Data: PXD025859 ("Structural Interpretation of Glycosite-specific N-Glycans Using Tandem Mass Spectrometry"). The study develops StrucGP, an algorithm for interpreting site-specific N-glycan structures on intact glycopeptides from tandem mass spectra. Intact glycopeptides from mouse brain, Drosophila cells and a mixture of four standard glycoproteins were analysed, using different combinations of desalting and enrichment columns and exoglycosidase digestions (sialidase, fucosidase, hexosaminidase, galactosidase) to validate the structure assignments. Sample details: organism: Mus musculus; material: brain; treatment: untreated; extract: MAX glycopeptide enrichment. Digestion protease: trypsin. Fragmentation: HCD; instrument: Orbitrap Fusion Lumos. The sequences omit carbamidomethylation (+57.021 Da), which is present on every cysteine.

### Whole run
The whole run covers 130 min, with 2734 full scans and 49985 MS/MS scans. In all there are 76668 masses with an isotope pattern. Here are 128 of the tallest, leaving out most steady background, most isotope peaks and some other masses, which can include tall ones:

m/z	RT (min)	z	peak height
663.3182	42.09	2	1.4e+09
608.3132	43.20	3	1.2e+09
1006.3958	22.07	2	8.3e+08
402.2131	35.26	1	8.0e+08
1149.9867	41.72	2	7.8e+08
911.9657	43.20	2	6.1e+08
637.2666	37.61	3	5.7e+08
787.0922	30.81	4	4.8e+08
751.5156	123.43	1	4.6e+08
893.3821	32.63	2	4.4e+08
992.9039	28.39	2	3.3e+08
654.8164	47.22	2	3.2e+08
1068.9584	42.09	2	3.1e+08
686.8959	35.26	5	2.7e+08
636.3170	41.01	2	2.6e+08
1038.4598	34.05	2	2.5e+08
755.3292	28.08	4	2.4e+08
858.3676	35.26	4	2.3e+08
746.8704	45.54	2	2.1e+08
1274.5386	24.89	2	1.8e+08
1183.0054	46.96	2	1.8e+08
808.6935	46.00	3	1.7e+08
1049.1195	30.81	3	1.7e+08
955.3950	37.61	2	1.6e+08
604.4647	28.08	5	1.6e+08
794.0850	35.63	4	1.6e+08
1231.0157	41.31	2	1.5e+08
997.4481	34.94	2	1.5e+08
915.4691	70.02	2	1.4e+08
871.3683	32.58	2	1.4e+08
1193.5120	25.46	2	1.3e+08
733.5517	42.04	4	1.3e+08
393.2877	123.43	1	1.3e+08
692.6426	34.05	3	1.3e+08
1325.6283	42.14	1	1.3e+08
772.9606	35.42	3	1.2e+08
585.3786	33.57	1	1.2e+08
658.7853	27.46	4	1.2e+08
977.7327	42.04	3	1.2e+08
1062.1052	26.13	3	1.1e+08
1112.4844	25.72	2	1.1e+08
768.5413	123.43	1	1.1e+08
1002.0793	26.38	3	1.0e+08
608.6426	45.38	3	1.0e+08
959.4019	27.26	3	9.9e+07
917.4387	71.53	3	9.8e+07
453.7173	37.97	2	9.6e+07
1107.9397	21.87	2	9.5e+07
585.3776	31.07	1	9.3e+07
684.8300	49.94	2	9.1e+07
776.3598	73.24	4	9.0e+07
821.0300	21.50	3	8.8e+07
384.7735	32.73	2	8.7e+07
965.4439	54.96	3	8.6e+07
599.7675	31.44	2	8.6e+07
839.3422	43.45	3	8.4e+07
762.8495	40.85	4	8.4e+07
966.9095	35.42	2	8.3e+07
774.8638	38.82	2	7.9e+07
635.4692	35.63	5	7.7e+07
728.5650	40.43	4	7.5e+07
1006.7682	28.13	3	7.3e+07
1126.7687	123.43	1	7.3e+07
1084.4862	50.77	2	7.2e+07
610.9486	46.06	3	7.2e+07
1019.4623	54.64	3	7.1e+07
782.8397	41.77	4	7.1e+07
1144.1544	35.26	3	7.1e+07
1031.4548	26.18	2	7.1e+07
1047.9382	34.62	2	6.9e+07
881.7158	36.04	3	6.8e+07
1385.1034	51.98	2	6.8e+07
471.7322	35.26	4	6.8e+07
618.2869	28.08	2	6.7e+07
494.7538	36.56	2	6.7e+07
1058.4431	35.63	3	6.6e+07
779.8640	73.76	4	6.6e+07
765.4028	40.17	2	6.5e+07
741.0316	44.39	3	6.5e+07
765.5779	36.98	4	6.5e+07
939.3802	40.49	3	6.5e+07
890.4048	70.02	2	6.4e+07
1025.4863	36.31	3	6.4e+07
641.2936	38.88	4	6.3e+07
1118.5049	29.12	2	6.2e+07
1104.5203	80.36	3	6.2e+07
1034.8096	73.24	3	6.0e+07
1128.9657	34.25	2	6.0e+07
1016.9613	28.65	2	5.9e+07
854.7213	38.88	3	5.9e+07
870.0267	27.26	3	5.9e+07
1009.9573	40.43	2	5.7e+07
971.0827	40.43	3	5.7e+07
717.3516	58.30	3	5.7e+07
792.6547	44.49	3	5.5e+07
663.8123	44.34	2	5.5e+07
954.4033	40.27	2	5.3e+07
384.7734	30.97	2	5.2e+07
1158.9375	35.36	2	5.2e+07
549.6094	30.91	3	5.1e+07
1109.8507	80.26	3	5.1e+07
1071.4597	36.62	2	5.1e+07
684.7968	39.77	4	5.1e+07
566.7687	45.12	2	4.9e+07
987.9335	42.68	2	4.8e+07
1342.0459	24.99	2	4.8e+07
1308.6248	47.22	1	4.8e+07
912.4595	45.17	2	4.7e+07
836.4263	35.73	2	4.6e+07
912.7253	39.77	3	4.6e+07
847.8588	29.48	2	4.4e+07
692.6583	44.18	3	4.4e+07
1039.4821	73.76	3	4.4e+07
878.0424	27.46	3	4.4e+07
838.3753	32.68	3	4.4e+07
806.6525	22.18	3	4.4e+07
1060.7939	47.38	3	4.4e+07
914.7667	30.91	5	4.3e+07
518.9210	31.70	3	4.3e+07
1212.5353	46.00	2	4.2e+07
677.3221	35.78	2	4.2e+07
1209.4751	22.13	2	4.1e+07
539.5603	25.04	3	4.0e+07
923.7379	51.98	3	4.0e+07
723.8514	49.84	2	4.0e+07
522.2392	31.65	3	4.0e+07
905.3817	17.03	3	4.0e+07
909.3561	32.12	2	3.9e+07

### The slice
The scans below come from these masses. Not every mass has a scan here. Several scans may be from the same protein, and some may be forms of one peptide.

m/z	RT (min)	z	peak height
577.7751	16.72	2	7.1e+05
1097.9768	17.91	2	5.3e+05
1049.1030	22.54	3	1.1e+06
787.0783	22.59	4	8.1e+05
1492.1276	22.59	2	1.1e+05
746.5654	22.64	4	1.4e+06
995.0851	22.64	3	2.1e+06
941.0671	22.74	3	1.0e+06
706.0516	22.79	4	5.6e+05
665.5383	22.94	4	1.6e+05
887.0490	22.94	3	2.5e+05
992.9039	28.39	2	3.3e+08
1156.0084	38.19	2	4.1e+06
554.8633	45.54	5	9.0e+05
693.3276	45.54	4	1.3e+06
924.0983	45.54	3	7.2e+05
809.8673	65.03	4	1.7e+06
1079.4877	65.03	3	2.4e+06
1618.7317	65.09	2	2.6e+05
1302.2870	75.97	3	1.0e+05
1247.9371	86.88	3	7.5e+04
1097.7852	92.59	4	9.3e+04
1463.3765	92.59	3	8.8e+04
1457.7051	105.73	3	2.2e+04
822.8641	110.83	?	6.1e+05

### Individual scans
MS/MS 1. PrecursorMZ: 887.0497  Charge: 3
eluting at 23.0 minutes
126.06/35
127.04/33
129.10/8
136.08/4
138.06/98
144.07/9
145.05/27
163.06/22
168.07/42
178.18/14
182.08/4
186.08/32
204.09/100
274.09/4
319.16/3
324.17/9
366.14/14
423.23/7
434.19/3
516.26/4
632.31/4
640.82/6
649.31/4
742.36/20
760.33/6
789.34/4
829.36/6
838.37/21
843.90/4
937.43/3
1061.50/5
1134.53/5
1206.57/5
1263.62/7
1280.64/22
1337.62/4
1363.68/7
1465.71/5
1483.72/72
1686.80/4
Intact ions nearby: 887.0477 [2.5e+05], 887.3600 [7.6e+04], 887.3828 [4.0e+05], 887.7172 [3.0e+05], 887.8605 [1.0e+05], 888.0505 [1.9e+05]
Assignments: 516.26 is y4, 324.17 is b3, 423.23 is b4, 1134.53 is b10, 129.10 is y1-H2O, 138.06 is HexNAc fragment, 144.07 is HexNAc fragment, 168.07 is HexNAc-2H2O, 186.08 is HexNAc-H2O, 204.09 is HexNAc, 366.14 is HexHexNAc, 640.82 is Y0²⁺, 742.36 is Y1²⁺, 843.90 is Y2²⁺, 1280.64 is Y0, 1483.72 is Y1, 1686.80 is Y2
Assignment: VSHVLN[+1378.4757]DTHMK
Assignment confidence: 90%
From: Plexin-C1 (Plxnc1, Q9QZC2)

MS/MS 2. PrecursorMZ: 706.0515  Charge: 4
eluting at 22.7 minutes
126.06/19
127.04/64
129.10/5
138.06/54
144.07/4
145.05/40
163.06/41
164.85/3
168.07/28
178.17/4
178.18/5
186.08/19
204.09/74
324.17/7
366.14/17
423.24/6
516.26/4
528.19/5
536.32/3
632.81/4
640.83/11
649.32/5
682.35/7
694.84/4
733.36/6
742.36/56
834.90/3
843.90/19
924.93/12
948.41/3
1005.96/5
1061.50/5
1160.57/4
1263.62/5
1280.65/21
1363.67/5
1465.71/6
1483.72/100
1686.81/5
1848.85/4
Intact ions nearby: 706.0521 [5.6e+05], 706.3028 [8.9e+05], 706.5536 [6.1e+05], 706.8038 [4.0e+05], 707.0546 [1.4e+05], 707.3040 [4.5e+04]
Assignments: 516.26 is y4, 324.17 is b3, 423.24 is b4, 536.32 is b5, 129.10 is y1-H2O, 138.06 is HexNAc fragment, 144.07 is HexNAc fragment, 168.07 is HexNAc-2H2O, 186.08 is HexNAc-H2O, 204.09 is HexNAc, 366.14 is HexHexNAc, 528.19 is Hex2HexNAc, 640.83 is Y0²⁺, 742.36 is Y1²⁺, 843.90 is Y2²⁺, 924.93 is Y3²⁺, 1005.96 is Y4²⁺, 1280.65 is Y0, 1483.72 is Y1, 1686.81 is Y2, 1848.85 is Y3
Assignment: VSHVLN[+1540.5285]DTHMK
Assignment confidence: 90%
From: Plexin-C1 (Plxnc1, Q9QZC2)

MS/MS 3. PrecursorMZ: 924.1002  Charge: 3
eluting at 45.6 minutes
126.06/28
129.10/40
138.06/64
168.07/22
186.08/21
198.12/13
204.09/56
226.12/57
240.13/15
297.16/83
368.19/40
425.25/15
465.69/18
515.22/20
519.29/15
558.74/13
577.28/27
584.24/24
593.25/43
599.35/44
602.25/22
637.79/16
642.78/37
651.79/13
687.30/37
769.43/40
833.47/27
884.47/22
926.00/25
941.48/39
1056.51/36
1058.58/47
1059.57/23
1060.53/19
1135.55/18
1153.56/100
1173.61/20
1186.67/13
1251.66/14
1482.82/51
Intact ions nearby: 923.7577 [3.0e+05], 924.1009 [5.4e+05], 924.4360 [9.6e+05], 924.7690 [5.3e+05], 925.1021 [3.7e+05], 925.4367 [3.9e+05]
Assignments: 519.29 is y5, 769.43 is y7, 941.48 is y9, 1056.51 is y10, 1153.56 is y11, 577.28 is y11²⁺, 465.69 is b8²⁺, 515.22 is b9²⁺, 558.74 is b10²⁺, 602.25 is b11²⁺, 651.79 is b12²⁺, 687.30 is b13²⁺, 1135.55 is y11-H2O, 593.25 is b11-H2O²⁺, 642.78 is b12-H2O²⁺
Assignment: TMHGHDHNVSSVAIMPN[+0.9840]GDHIVSASR
Assignment confidence: 90%
From: Platelet-activating factor acetylhydrolase IB subunit beta (Pafah1b1, P63005)

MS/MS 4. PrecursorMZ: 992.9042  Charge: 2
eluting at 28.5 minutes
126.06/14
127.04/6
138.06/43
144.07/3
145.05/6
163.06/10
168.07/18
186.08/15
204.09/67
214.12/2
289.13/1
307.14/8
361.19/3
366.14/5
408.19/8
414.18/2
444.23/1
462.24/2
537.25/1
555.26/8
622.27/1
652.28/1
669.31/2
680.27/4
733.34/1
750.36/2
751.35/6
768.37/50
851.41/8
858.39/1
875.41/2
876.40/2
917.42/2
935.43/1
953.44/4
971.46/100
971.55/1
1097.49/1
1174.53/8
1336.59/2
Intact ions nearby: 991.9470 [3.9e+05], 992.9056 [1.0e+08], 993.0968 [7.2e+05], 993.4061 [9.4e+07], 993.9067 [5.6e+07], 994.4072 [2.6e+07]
Assignments: none
Assignment: not identified

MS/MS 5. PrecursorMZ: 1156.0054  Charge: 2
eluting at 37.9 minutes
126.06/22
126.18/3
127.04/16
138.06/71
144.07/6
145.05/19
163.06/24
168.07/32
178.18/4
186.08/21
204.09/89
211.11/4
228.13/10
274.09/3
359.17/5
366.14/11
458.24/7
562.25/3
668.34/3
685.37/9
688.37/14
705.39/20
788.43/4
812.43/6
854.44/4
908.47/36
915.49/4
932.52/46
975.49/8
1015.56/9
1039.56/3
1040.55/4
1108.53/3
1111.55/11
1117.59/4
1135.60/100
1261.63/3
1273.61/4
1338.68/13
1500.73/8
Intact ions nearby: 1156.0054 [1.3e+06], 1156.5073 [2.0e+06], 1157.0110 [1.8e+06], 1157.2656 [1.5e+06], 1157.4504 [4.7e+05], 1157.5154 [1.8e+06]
Assignments: 705.39 is y6, 228.13 is b2, 685.37 is b6, 688.37 is y6-NH3, 211.11 is b2-NH3, 668.34 is b6-NH3, 138.06 is HexNAc fragment, 144.07 is HexNAc fragment, 168.07 is HexNAc-2H2O, 186.08 is HexNAc-H2O, 204.09 is HexNAc, 366.14 is HexHexNAc, 932.52 is Y0, 1135.60 is Y1, 1338.68 is Y2, 1500.73 is Y3, 359.17 is PFN internal, 458.24 is PFNV internal
Assignment: VQPFN[+1378.4757]VTK
Assignment confidence: 90%
From: Lysosome-associated membrane glycoprotein 2 (Lamp2, P17047)

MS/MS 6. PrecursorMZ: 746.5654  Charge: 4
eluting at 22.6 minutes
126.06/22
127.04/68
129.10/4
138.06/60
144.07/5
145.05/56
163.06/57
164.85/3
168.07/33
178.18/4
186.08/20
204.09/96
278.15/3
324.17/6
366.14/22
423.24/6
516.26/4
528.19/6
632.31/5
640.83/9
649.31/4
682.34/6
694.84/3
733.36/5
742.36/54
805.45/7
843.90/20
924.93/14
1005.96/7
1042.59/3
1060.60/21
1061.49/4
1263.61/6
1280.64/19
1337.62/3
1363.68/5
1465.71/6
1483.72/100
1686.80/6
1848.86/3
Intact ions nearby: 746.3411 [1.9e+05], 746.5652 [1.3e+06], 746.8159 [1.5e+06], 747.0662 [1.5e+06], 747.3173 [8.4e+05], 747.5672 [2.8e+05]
Assignments: 278.15 is y2, 516.26 is y4, 324.17 is b3, 423.24 is b4, 129.10 is y1-H2O, 138.06 is HexNAc fragment, 144.07 is HexNAc fragment, 168.07 is HexNAc-2H2O, 186.08 is HexNAc-H2O, 204.09 is HexNAc, 366.14 is HexHexNAc, 528.19 is Hex2HexNAc, 640.83 is Y0²⁺, 742.36 is Y1²⁺, 843.90 is Y2²⁺, 924.93 is Y3²⁺, 1005.96 is Y4²⁺, 1280.64 is Y0, 1483.72 is Y1, 1686.80 is Y2, 1848.86 is Y3
Assignment: VSHVLN[+1702.5813]DTHMK
Assignment confidence: 90%
From: Plexin-C1 (Plxnc1, Q9QZC2)

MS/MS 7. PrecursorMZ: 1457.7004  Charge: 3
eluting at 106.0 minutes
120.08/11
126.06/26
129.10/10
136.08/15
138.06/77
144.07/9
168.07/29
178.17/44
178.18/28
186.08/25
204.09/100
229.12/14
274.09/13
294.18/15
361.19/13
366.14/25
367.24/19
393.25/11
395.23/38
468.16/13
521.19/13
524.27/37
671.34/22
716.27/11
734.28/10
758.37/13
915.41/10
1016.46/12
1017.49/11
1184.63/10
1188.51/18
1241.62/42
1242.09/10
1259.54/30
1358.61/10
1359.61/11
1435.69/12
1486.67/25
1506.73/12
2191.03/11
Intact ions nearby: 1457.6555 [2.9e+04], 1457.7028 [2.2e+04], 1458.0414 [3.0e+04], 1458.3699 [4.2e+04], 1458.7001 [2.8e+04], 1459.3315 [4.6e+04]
Assignments: 1241.62 is y11, 1435.69 is y13, 1506.73 is y14, 395.23 is b4, 524.27 is b5, 671.34 is b6, 915.41 is b8, 129.10 is y1-H2O, 367.24 is a4, 361.19 is FVN internal, 521.19 is EFED internal, 120.08 is imm F, 136.08 is imm Y
Assignment: [-17.0265]-QALVEFEDVLGACNAVNYAADNQIYIAGHPAFVNYSTSQK
Assignment confidence: 60%
From: Heterogeneous nuclear ribonucleoprotein L (Hnrnpl, Q8R081), if the peptide is right

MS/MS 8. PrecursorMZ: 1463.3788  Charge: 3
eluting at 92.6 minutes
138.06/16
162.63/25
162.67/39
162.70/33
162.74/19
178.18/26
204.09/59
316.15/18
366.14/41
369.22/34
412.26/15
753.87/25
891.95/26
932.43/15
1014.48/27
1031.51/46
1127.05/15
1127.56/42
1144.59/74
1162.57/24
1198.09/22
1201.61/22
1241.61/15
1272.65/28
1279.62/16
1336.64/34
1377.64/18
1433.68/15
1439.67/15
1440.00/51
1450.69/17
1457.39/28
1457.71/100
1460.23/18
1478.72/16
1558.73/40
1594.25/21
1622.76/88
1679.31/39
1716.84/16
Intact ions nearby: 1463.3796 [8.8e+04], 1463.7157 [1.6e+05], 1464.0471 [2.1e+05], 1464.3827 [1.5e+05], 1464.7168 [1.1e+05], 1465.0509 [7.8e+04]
Assignments: 1241.61 is y11, 753.87 is y14²⁺, 891.95 is y16²⁺, 1127.05 is y20²⁺, 1162.57 is y21²⁺, 1198.09 is y22²⁺, 1279.62 is y23²⁺, 1336.64 is y24²⁺, 1478.72 is y27²⁺, 1558.73 is y28²⁺, 1594.25 is y29²⁺, 1679.31 is y31²⁺, 412.26 is b4, 932.43 is b8, 1031.51 is b9, 1144.59 is b10, 1201.61 is b11, 1272.65 is b12, 1716.84 is b16, 1622.76 is b30²⁺, 1014.48 is b9-NH3, 1127.56 is b10-NH3, 1457.71 is parent-NH3³⁺
Assignment: QALVEFEDVLGACNAVNYAADNQIYIAGHPAFVNYSTSQK
Assignment confidence: 90%
From: Heterogeneous nuclear ribonucleoprotein L (Hnrnpl, Q8R081)

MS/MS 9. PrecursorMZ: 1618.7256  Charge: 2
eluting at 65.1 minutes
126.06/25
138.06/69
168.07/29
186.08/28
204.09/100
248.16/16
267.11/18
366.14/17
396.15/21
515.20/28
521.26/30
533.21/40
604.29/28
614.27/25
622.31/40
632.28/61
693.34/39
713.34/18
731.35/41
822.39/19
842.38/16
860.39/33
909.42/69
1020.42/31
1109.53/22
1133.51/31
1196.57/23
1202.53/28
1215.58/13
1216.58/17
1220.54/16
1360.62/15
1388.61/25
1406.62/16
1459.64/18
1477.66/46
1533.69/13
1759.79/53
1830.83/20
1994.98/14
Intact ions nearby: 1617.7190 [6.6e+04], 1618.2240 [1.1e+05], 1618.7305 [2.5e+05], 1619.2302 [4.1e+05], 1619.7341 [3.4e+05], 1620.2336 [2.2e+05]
Assignments: 248.16 is y2, 521.26 is y5, 622.31 is y6, 693.34 is y7, 822.39 is y8, 909.42 is y9, 1109.53 is y11, 1196.57 is y12, 1533.69 is y15, 1759.79 is y17, 1830.83 is y18, 267.11 is b2, 396.15 is b3, 533.21 is b4, 632.28 is b5, 731.35 is b6, 860.39 is b7, 1020.42 is b8, 1133.51 is b9, 1220.54 is b10, 1406.62 is b11, 1477.66 is b12, 515.20 is b4-H2O, 614.27 is b5-H2O, 713.34 is b6-H2O, 842.38 is b7-H2O, 1202.53 is b10-H2O, 1388.61 is b11-H2O, 1459.64 is b12-H2O, 604.29 is a5
Assignment: EHEHVVECISWAPESSYSSISEATGSETK
Assignment confidence: 99%
From: Platelet-activating factor acetylhydrolase IB subunit beta (Pafah1b1, P63005)

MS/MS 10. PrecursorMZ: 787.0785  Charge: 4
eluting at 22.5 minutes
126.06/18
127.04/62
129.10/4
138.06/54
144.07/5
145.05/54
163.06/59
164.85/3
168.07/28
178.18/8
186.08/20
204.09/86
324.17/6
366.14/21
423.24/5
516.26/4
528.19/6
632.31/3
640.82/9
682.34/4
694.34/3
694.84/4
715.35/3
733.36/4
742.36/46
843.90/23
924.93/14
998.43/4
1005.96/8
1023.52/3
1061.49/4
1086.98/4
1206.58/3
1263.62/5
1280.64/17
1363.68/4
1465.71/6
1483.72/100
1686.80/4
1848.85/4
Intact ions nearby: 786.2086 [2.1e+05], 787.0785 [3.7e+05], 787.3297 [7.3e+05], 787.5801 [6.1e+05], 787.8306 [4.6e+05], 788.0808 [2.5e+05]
Assignments: 516.26 is y4, 324.17 is b3, 423.24 is b4, 129.10 is y1-H2O, 138.06 is HexNAc fragment, 144.07 is HexNAc fragment, 168.07 is HexNAc-2H2O, 186.08 is HexNAc-H2O, 204.09 is HexNAc, 366.14 is HexHexNAc, 528.19 is Hex2HexNAc, 640.82 is Y0²⁺, 742.36 is Y1²⁺, 843.90 is Y2²⁺, 924.93 is Y3²⁺, 1005.96 is Y4²⁺, 1086.98 is Y5²⁺, 1280.64 is Y0, 1483.72 is Y1, 1686.80 is Y2, 1848.85 is Y3
Assignment: VSHVLN[+1864.6342]DTHMK
Assignment confidence: 90%
From: Plexin-C1 (Plxnc1, Q9QZC2)

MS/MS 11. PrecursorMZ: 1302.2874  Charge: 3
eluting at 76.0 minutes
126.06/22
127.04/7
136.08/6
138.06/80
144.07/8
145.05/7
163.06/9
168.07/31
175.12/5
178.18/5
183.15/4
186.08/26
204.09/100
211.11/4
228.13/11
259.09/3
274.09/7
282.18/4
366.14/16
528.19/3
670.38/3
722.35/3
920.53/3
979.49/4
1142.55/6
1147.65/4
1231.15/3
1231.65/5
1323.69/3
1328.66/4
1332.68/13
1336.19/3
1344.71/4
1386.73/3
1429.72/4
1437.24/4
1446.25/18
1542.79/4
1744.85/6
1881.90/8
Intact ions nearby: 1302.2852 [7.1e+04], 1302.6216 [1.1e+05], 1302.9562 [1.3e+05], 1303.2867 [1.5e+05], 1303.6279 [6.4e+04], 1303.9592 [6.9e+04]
Assignments: none
Assignment: unassigned

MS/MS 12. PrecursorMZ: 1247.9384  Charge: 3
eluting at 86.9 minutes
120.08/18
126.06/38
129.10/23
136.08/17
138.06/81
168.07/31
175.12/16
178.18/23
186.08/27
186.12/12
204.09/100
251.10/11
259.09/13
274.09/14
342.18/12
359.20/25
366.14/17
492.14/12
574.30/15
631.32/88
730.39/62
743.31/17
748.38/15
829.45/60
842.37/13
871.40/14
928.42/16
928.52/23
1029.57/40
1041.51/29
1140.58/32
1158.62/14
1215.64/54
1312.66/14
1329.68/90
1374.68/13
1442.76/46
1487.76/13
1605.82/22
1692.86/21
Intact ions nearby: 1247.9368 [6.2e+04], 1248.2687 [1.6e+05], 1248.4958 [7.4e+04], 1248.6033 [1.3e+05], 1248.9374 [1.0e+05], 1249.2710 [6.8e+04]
Assignments: 175.12 is y1, 359.20 is y3, 574.30 is y6, 631.32 is y7, 730.39 is y8, 829.45 is y9, 928.52 is y10, 1029.57 is y11, 1158.62 is y12, 1215.64 is y13, 1329.68 is y14, 1442.76 is y15, 1605.82 is y16, 1692.86 is y17, 871.40 is b8, 928.42 is b9, 1041.51 is b10, 1140.58 is b11, 1374.68 is b13, 1487.76 is b14, 342.18 is y3-NH3, 1312.66 is y14-NH3, 186.12 is GK internal, 251.10 is SY internal, 492.14 is CSED internal, 120.08 is imm F, 136.08 is imm Y
Assignment: LGKPEDCAGIVSFLCSEDASYINGETVVVGGGTPSR
Assignment confidence: 99%
From: Dehydrogenase/reductase SDR family member 4 (Dhrs4, Q99LB2)

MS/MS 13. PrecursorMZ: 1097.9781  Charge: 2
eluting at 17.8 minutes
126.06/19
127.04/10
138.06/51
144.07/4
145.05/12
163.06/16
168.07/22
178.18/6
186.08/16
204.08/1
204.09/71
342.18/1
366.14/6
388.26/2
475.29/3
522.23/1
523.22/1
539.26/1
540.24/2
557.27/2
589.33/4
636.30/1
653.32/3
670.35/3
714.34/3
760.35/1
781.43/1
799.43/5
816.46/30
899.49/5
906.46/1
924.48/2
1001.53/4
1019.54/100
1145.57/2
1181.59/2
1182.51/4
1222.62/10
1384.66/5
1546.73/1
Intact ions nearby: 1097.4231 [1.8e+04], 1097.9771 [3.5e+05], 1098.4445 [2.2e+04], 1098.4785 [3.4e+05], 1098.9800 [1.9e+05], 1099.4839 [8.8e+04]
Assignments: 388.26 is y3, 475.29 is y4, 589.33 is y5, 342.18 is b3, 557.27 is b5, 670.35 is b6, 539.26 is b5-H2O, 540.24 is b5-NH3, 653.32 is b6-NH3, 138.06 is HexNAc fragment, 144.07 is HexNAc fragment, 168.07 is HexNAc-2H2O, 186.08 is HexNAc-H2O, 204.09 is HexNAc, 366.14 is HexHexNAc, 816.46 is Y0, 1019.54 is Y1, 1222.62 is Y2, 1384.66 is Y3, 1546.73 is Y4
Assignment: LNNSQIK, glycosylated (about 1378 Da of glycan, composition uncertain)
Assignment confidence: 90%
From: Lysosome-associated membrane glycoprotein 2 (Lamp2, P17047)

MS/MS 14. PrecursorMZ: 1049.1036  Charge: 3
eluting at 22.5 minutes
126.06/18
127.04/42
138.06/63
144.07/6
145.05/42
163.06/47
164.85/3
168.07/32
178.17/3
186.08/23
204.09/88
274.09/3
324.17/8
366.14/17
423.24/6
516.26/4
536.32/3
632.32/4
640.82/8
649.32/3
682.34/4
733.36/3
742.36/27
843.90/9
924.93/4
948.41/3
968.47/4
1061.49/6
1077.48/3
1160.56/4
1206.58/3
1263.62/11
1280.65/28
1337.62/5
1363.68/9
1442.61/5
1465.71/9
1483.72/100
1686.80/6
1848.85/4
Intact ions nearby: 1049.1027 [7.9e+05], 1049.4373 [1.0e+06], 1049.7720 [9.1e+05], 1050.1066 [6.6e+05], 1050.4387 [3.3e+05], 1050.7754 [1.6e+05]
Assignments: 516.26 is y4, 324.17 is b3, 423.24 is b4, 536.32 is b5, 138.06 is HexNAc fragment, 144.07 is HexNAc fragment, 168.07 is HexNAc-2H2O, 186.08 is HexNAc-H2O, 204.09 is HexNAc, 366.14 is HexHexNAc, 640.82 is Y0²⁺, 742.36 is Y1²⁺, 843.90 is Y2²⁺, 924.93 is Y3²⁺, 1280.65 is Y0, 1483.72 is Y1, 1686.80 is Y2, 1848.85 is Y3
Assignment: VSHVLN[+1864.6342]DTHMK
Assignment confidence: 90%
From: Plexin-C1 (Plxnc1, Q9QZC2)

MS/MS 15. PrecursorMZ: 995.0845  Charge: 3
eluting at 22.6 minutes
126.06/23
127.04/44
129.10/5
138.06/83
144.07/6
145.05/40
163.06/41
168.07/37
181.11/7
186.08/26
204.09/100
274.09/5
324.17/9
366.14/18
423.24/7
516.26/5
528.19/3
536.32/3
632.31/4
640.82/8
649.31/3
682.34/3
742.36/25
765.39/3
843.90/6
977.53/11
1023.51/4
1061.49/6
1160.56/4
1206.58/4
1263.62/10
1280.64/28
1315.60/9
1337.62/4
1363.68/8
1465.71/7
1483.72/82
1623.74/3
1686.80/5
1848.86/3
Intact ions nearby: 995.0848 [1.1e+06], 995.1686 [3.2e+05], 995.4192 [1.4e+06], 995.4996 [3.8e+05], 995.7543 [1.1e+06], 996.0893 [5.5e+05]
Assignments: 516.26 is y4, 324.17 is b3, 423.24 is b4, 536.32 is b5, 765.39 is b7, 129.10 is y1-H2O, 138.06 is HexNAc fragment, 144.07 is HexNAc fragment, 168.07 is HexNAc-2H2O, 186.08 is HexNAc-H2O, 204.09 is HexNAc, 366.14 is HexHexNAc, 528.19 is Hex2HexNAc, 640.82 is Y0²⁺, 742.36 is Y1²⁺, 843.90 is Y2²⁺, 1280.64 is Y0, 1483.72 is Y1, 1686.80 is Y2, 1848.86 is Y3
Assignment: VSHVLN[+1702.5813]DTHMK
Assignment confidence: 90%
From: Plexin-C1 (Plxnc1, Q9QZC2)

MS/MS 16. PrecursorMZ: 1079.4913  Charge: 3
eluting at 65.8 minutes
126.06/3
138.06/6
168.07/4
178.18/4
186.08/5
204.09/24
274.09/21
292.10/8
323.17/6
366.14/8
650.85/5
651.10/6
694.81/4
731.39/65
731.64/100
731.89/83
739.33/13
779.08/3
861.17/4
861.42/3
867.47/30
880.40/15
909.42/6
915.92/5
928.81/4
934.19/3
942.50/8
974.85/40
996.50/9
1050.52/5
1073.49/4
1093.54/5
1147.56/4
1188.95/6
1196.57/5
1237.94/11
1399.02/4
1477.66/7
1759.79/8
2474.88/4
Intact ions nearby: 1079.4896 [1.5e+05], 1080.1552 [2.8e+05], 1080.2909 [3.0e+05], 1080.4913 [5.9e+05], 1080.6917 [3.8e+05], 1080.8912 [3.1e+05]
Same neutral mass as scan 9, in a different charge state. Recurring here: scan 9's b12, y9, y12 and y17.
Assignments: 909.42 is y9, 1196.57 is y12, 1759.79 is y17, 880.40 is y17²⁺, 915.92 is y18²⁺, 1477.66 is b12, 739.33 is b12²⁺, 694.81 is b11-H2O²⁺, 1073.49 is parent-H2O³⁺
Assignment: EHEHVVECISWAPESSYSSISEATGSETK
Assignment confidence: 60%
From: Platelet-activating factor acetylhydrolase IB subunit beta (Pafah1b1, P63005), if the peptide is right

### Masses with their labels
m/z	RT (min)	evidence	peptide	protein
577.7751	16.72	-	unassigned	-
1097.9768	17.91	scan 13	LNNSQIK carrying about 1378 Da of N-glycan of unsettled composition	Lamp2
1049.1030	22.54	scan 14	VSHVLN[+1864.6342]DTHMK	Plxnc1
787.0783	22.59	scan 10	VSHVLN[+1864.6342]DTHMK	Plxnc1
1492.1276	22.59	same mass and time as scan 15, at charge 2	VSHVLN[+1702.5813]DTHMK	Plxnc1
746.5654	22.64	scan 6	VSHVLN[+1702.5813]DTHMK	Plxnc1
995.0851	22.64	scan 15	VSHVLN[+1702.5813]DTHMK	Plxnc1
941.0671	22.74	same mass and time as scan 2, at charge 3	VSHVLN[+1540.5285]DTHMK	Plxnc1
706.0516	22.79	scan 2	VSHVLN[+1540.5285]DTHMK	Plxnc1
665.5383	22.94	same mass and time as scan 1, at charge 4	VSHVLN[+1378.4757]DTHMK	Plxnc1
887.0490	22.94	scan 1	VSHVLN[+1378.4757]DTHMK	Plxnc1
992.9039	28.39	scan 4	unassigned	-
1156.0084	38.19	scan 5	VQPFN[+1378.4757]VTK	Lamp2
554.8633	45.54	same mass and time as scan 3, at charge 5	TMHGHDHNVSSVAIMPN[+0.9840]GDHIVSASR	Pafah1b1
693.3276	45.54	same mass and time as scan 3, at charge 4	TMHGHDHNVSSVAIMPN[+0.9840]GDHIVSASR	Pafah1b1
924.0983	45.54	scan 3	TMHGHDHNVSSVAIMPN[+0.9840]GDHIVSASR	Pafah1b1
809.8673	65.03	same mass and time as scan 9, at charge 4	EHEHVVECISWAPESSYSSISEATGSETK	Pafah1b1
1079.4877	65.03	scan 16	EHEHVVECISWAPESSYSSISEATGSETK (uncertain)	Pafah1b1, if the peptide is right
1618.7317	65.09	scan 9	EHEHVVECISWAPESSYSSISEATGSETK	Pafah1b1
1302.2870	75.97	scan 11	unassigned	-
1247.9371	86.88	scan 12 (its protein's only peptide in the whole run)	LGKPEDCAGIVSFLCSEDASYINGETVVVGGGTPSR	Dhrs4 (rests on one peptide)
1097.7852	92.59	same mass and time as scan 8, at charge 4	QALVEFEDVLGACNAVNYAADNQIYIAGHPAFVNYSTSQK	Hnrnpl
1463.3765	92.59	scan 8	QALVEFEDVLGACNAVNYAADNQIYIAGHPAFVNYSTSQK	Hnrnpl
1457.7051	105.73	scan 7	[-17.0265]-QALVEFEDVLGACNAVNYAADNQIYIAGHPAFVNYSTSQK (uncertain)	Hnrnpl, if the peptide is right
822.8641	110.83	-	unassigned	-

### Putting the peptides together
- Scans 3 and 9: 2 peptides of Platelet-activating factor acetylhydrolase IB subunit beta (Pafah1b1, P63005). These scans cover residues 187-212 and 274-302 of its 410 residues. Scan 16 may belong here too.
- Scans 5 and 13: 2 peptides of Lysosome-associated membrane glycoprotein 2 (Lamp2, P17047). These scans cover residues 279-285 and 357-364 of its 415 residues.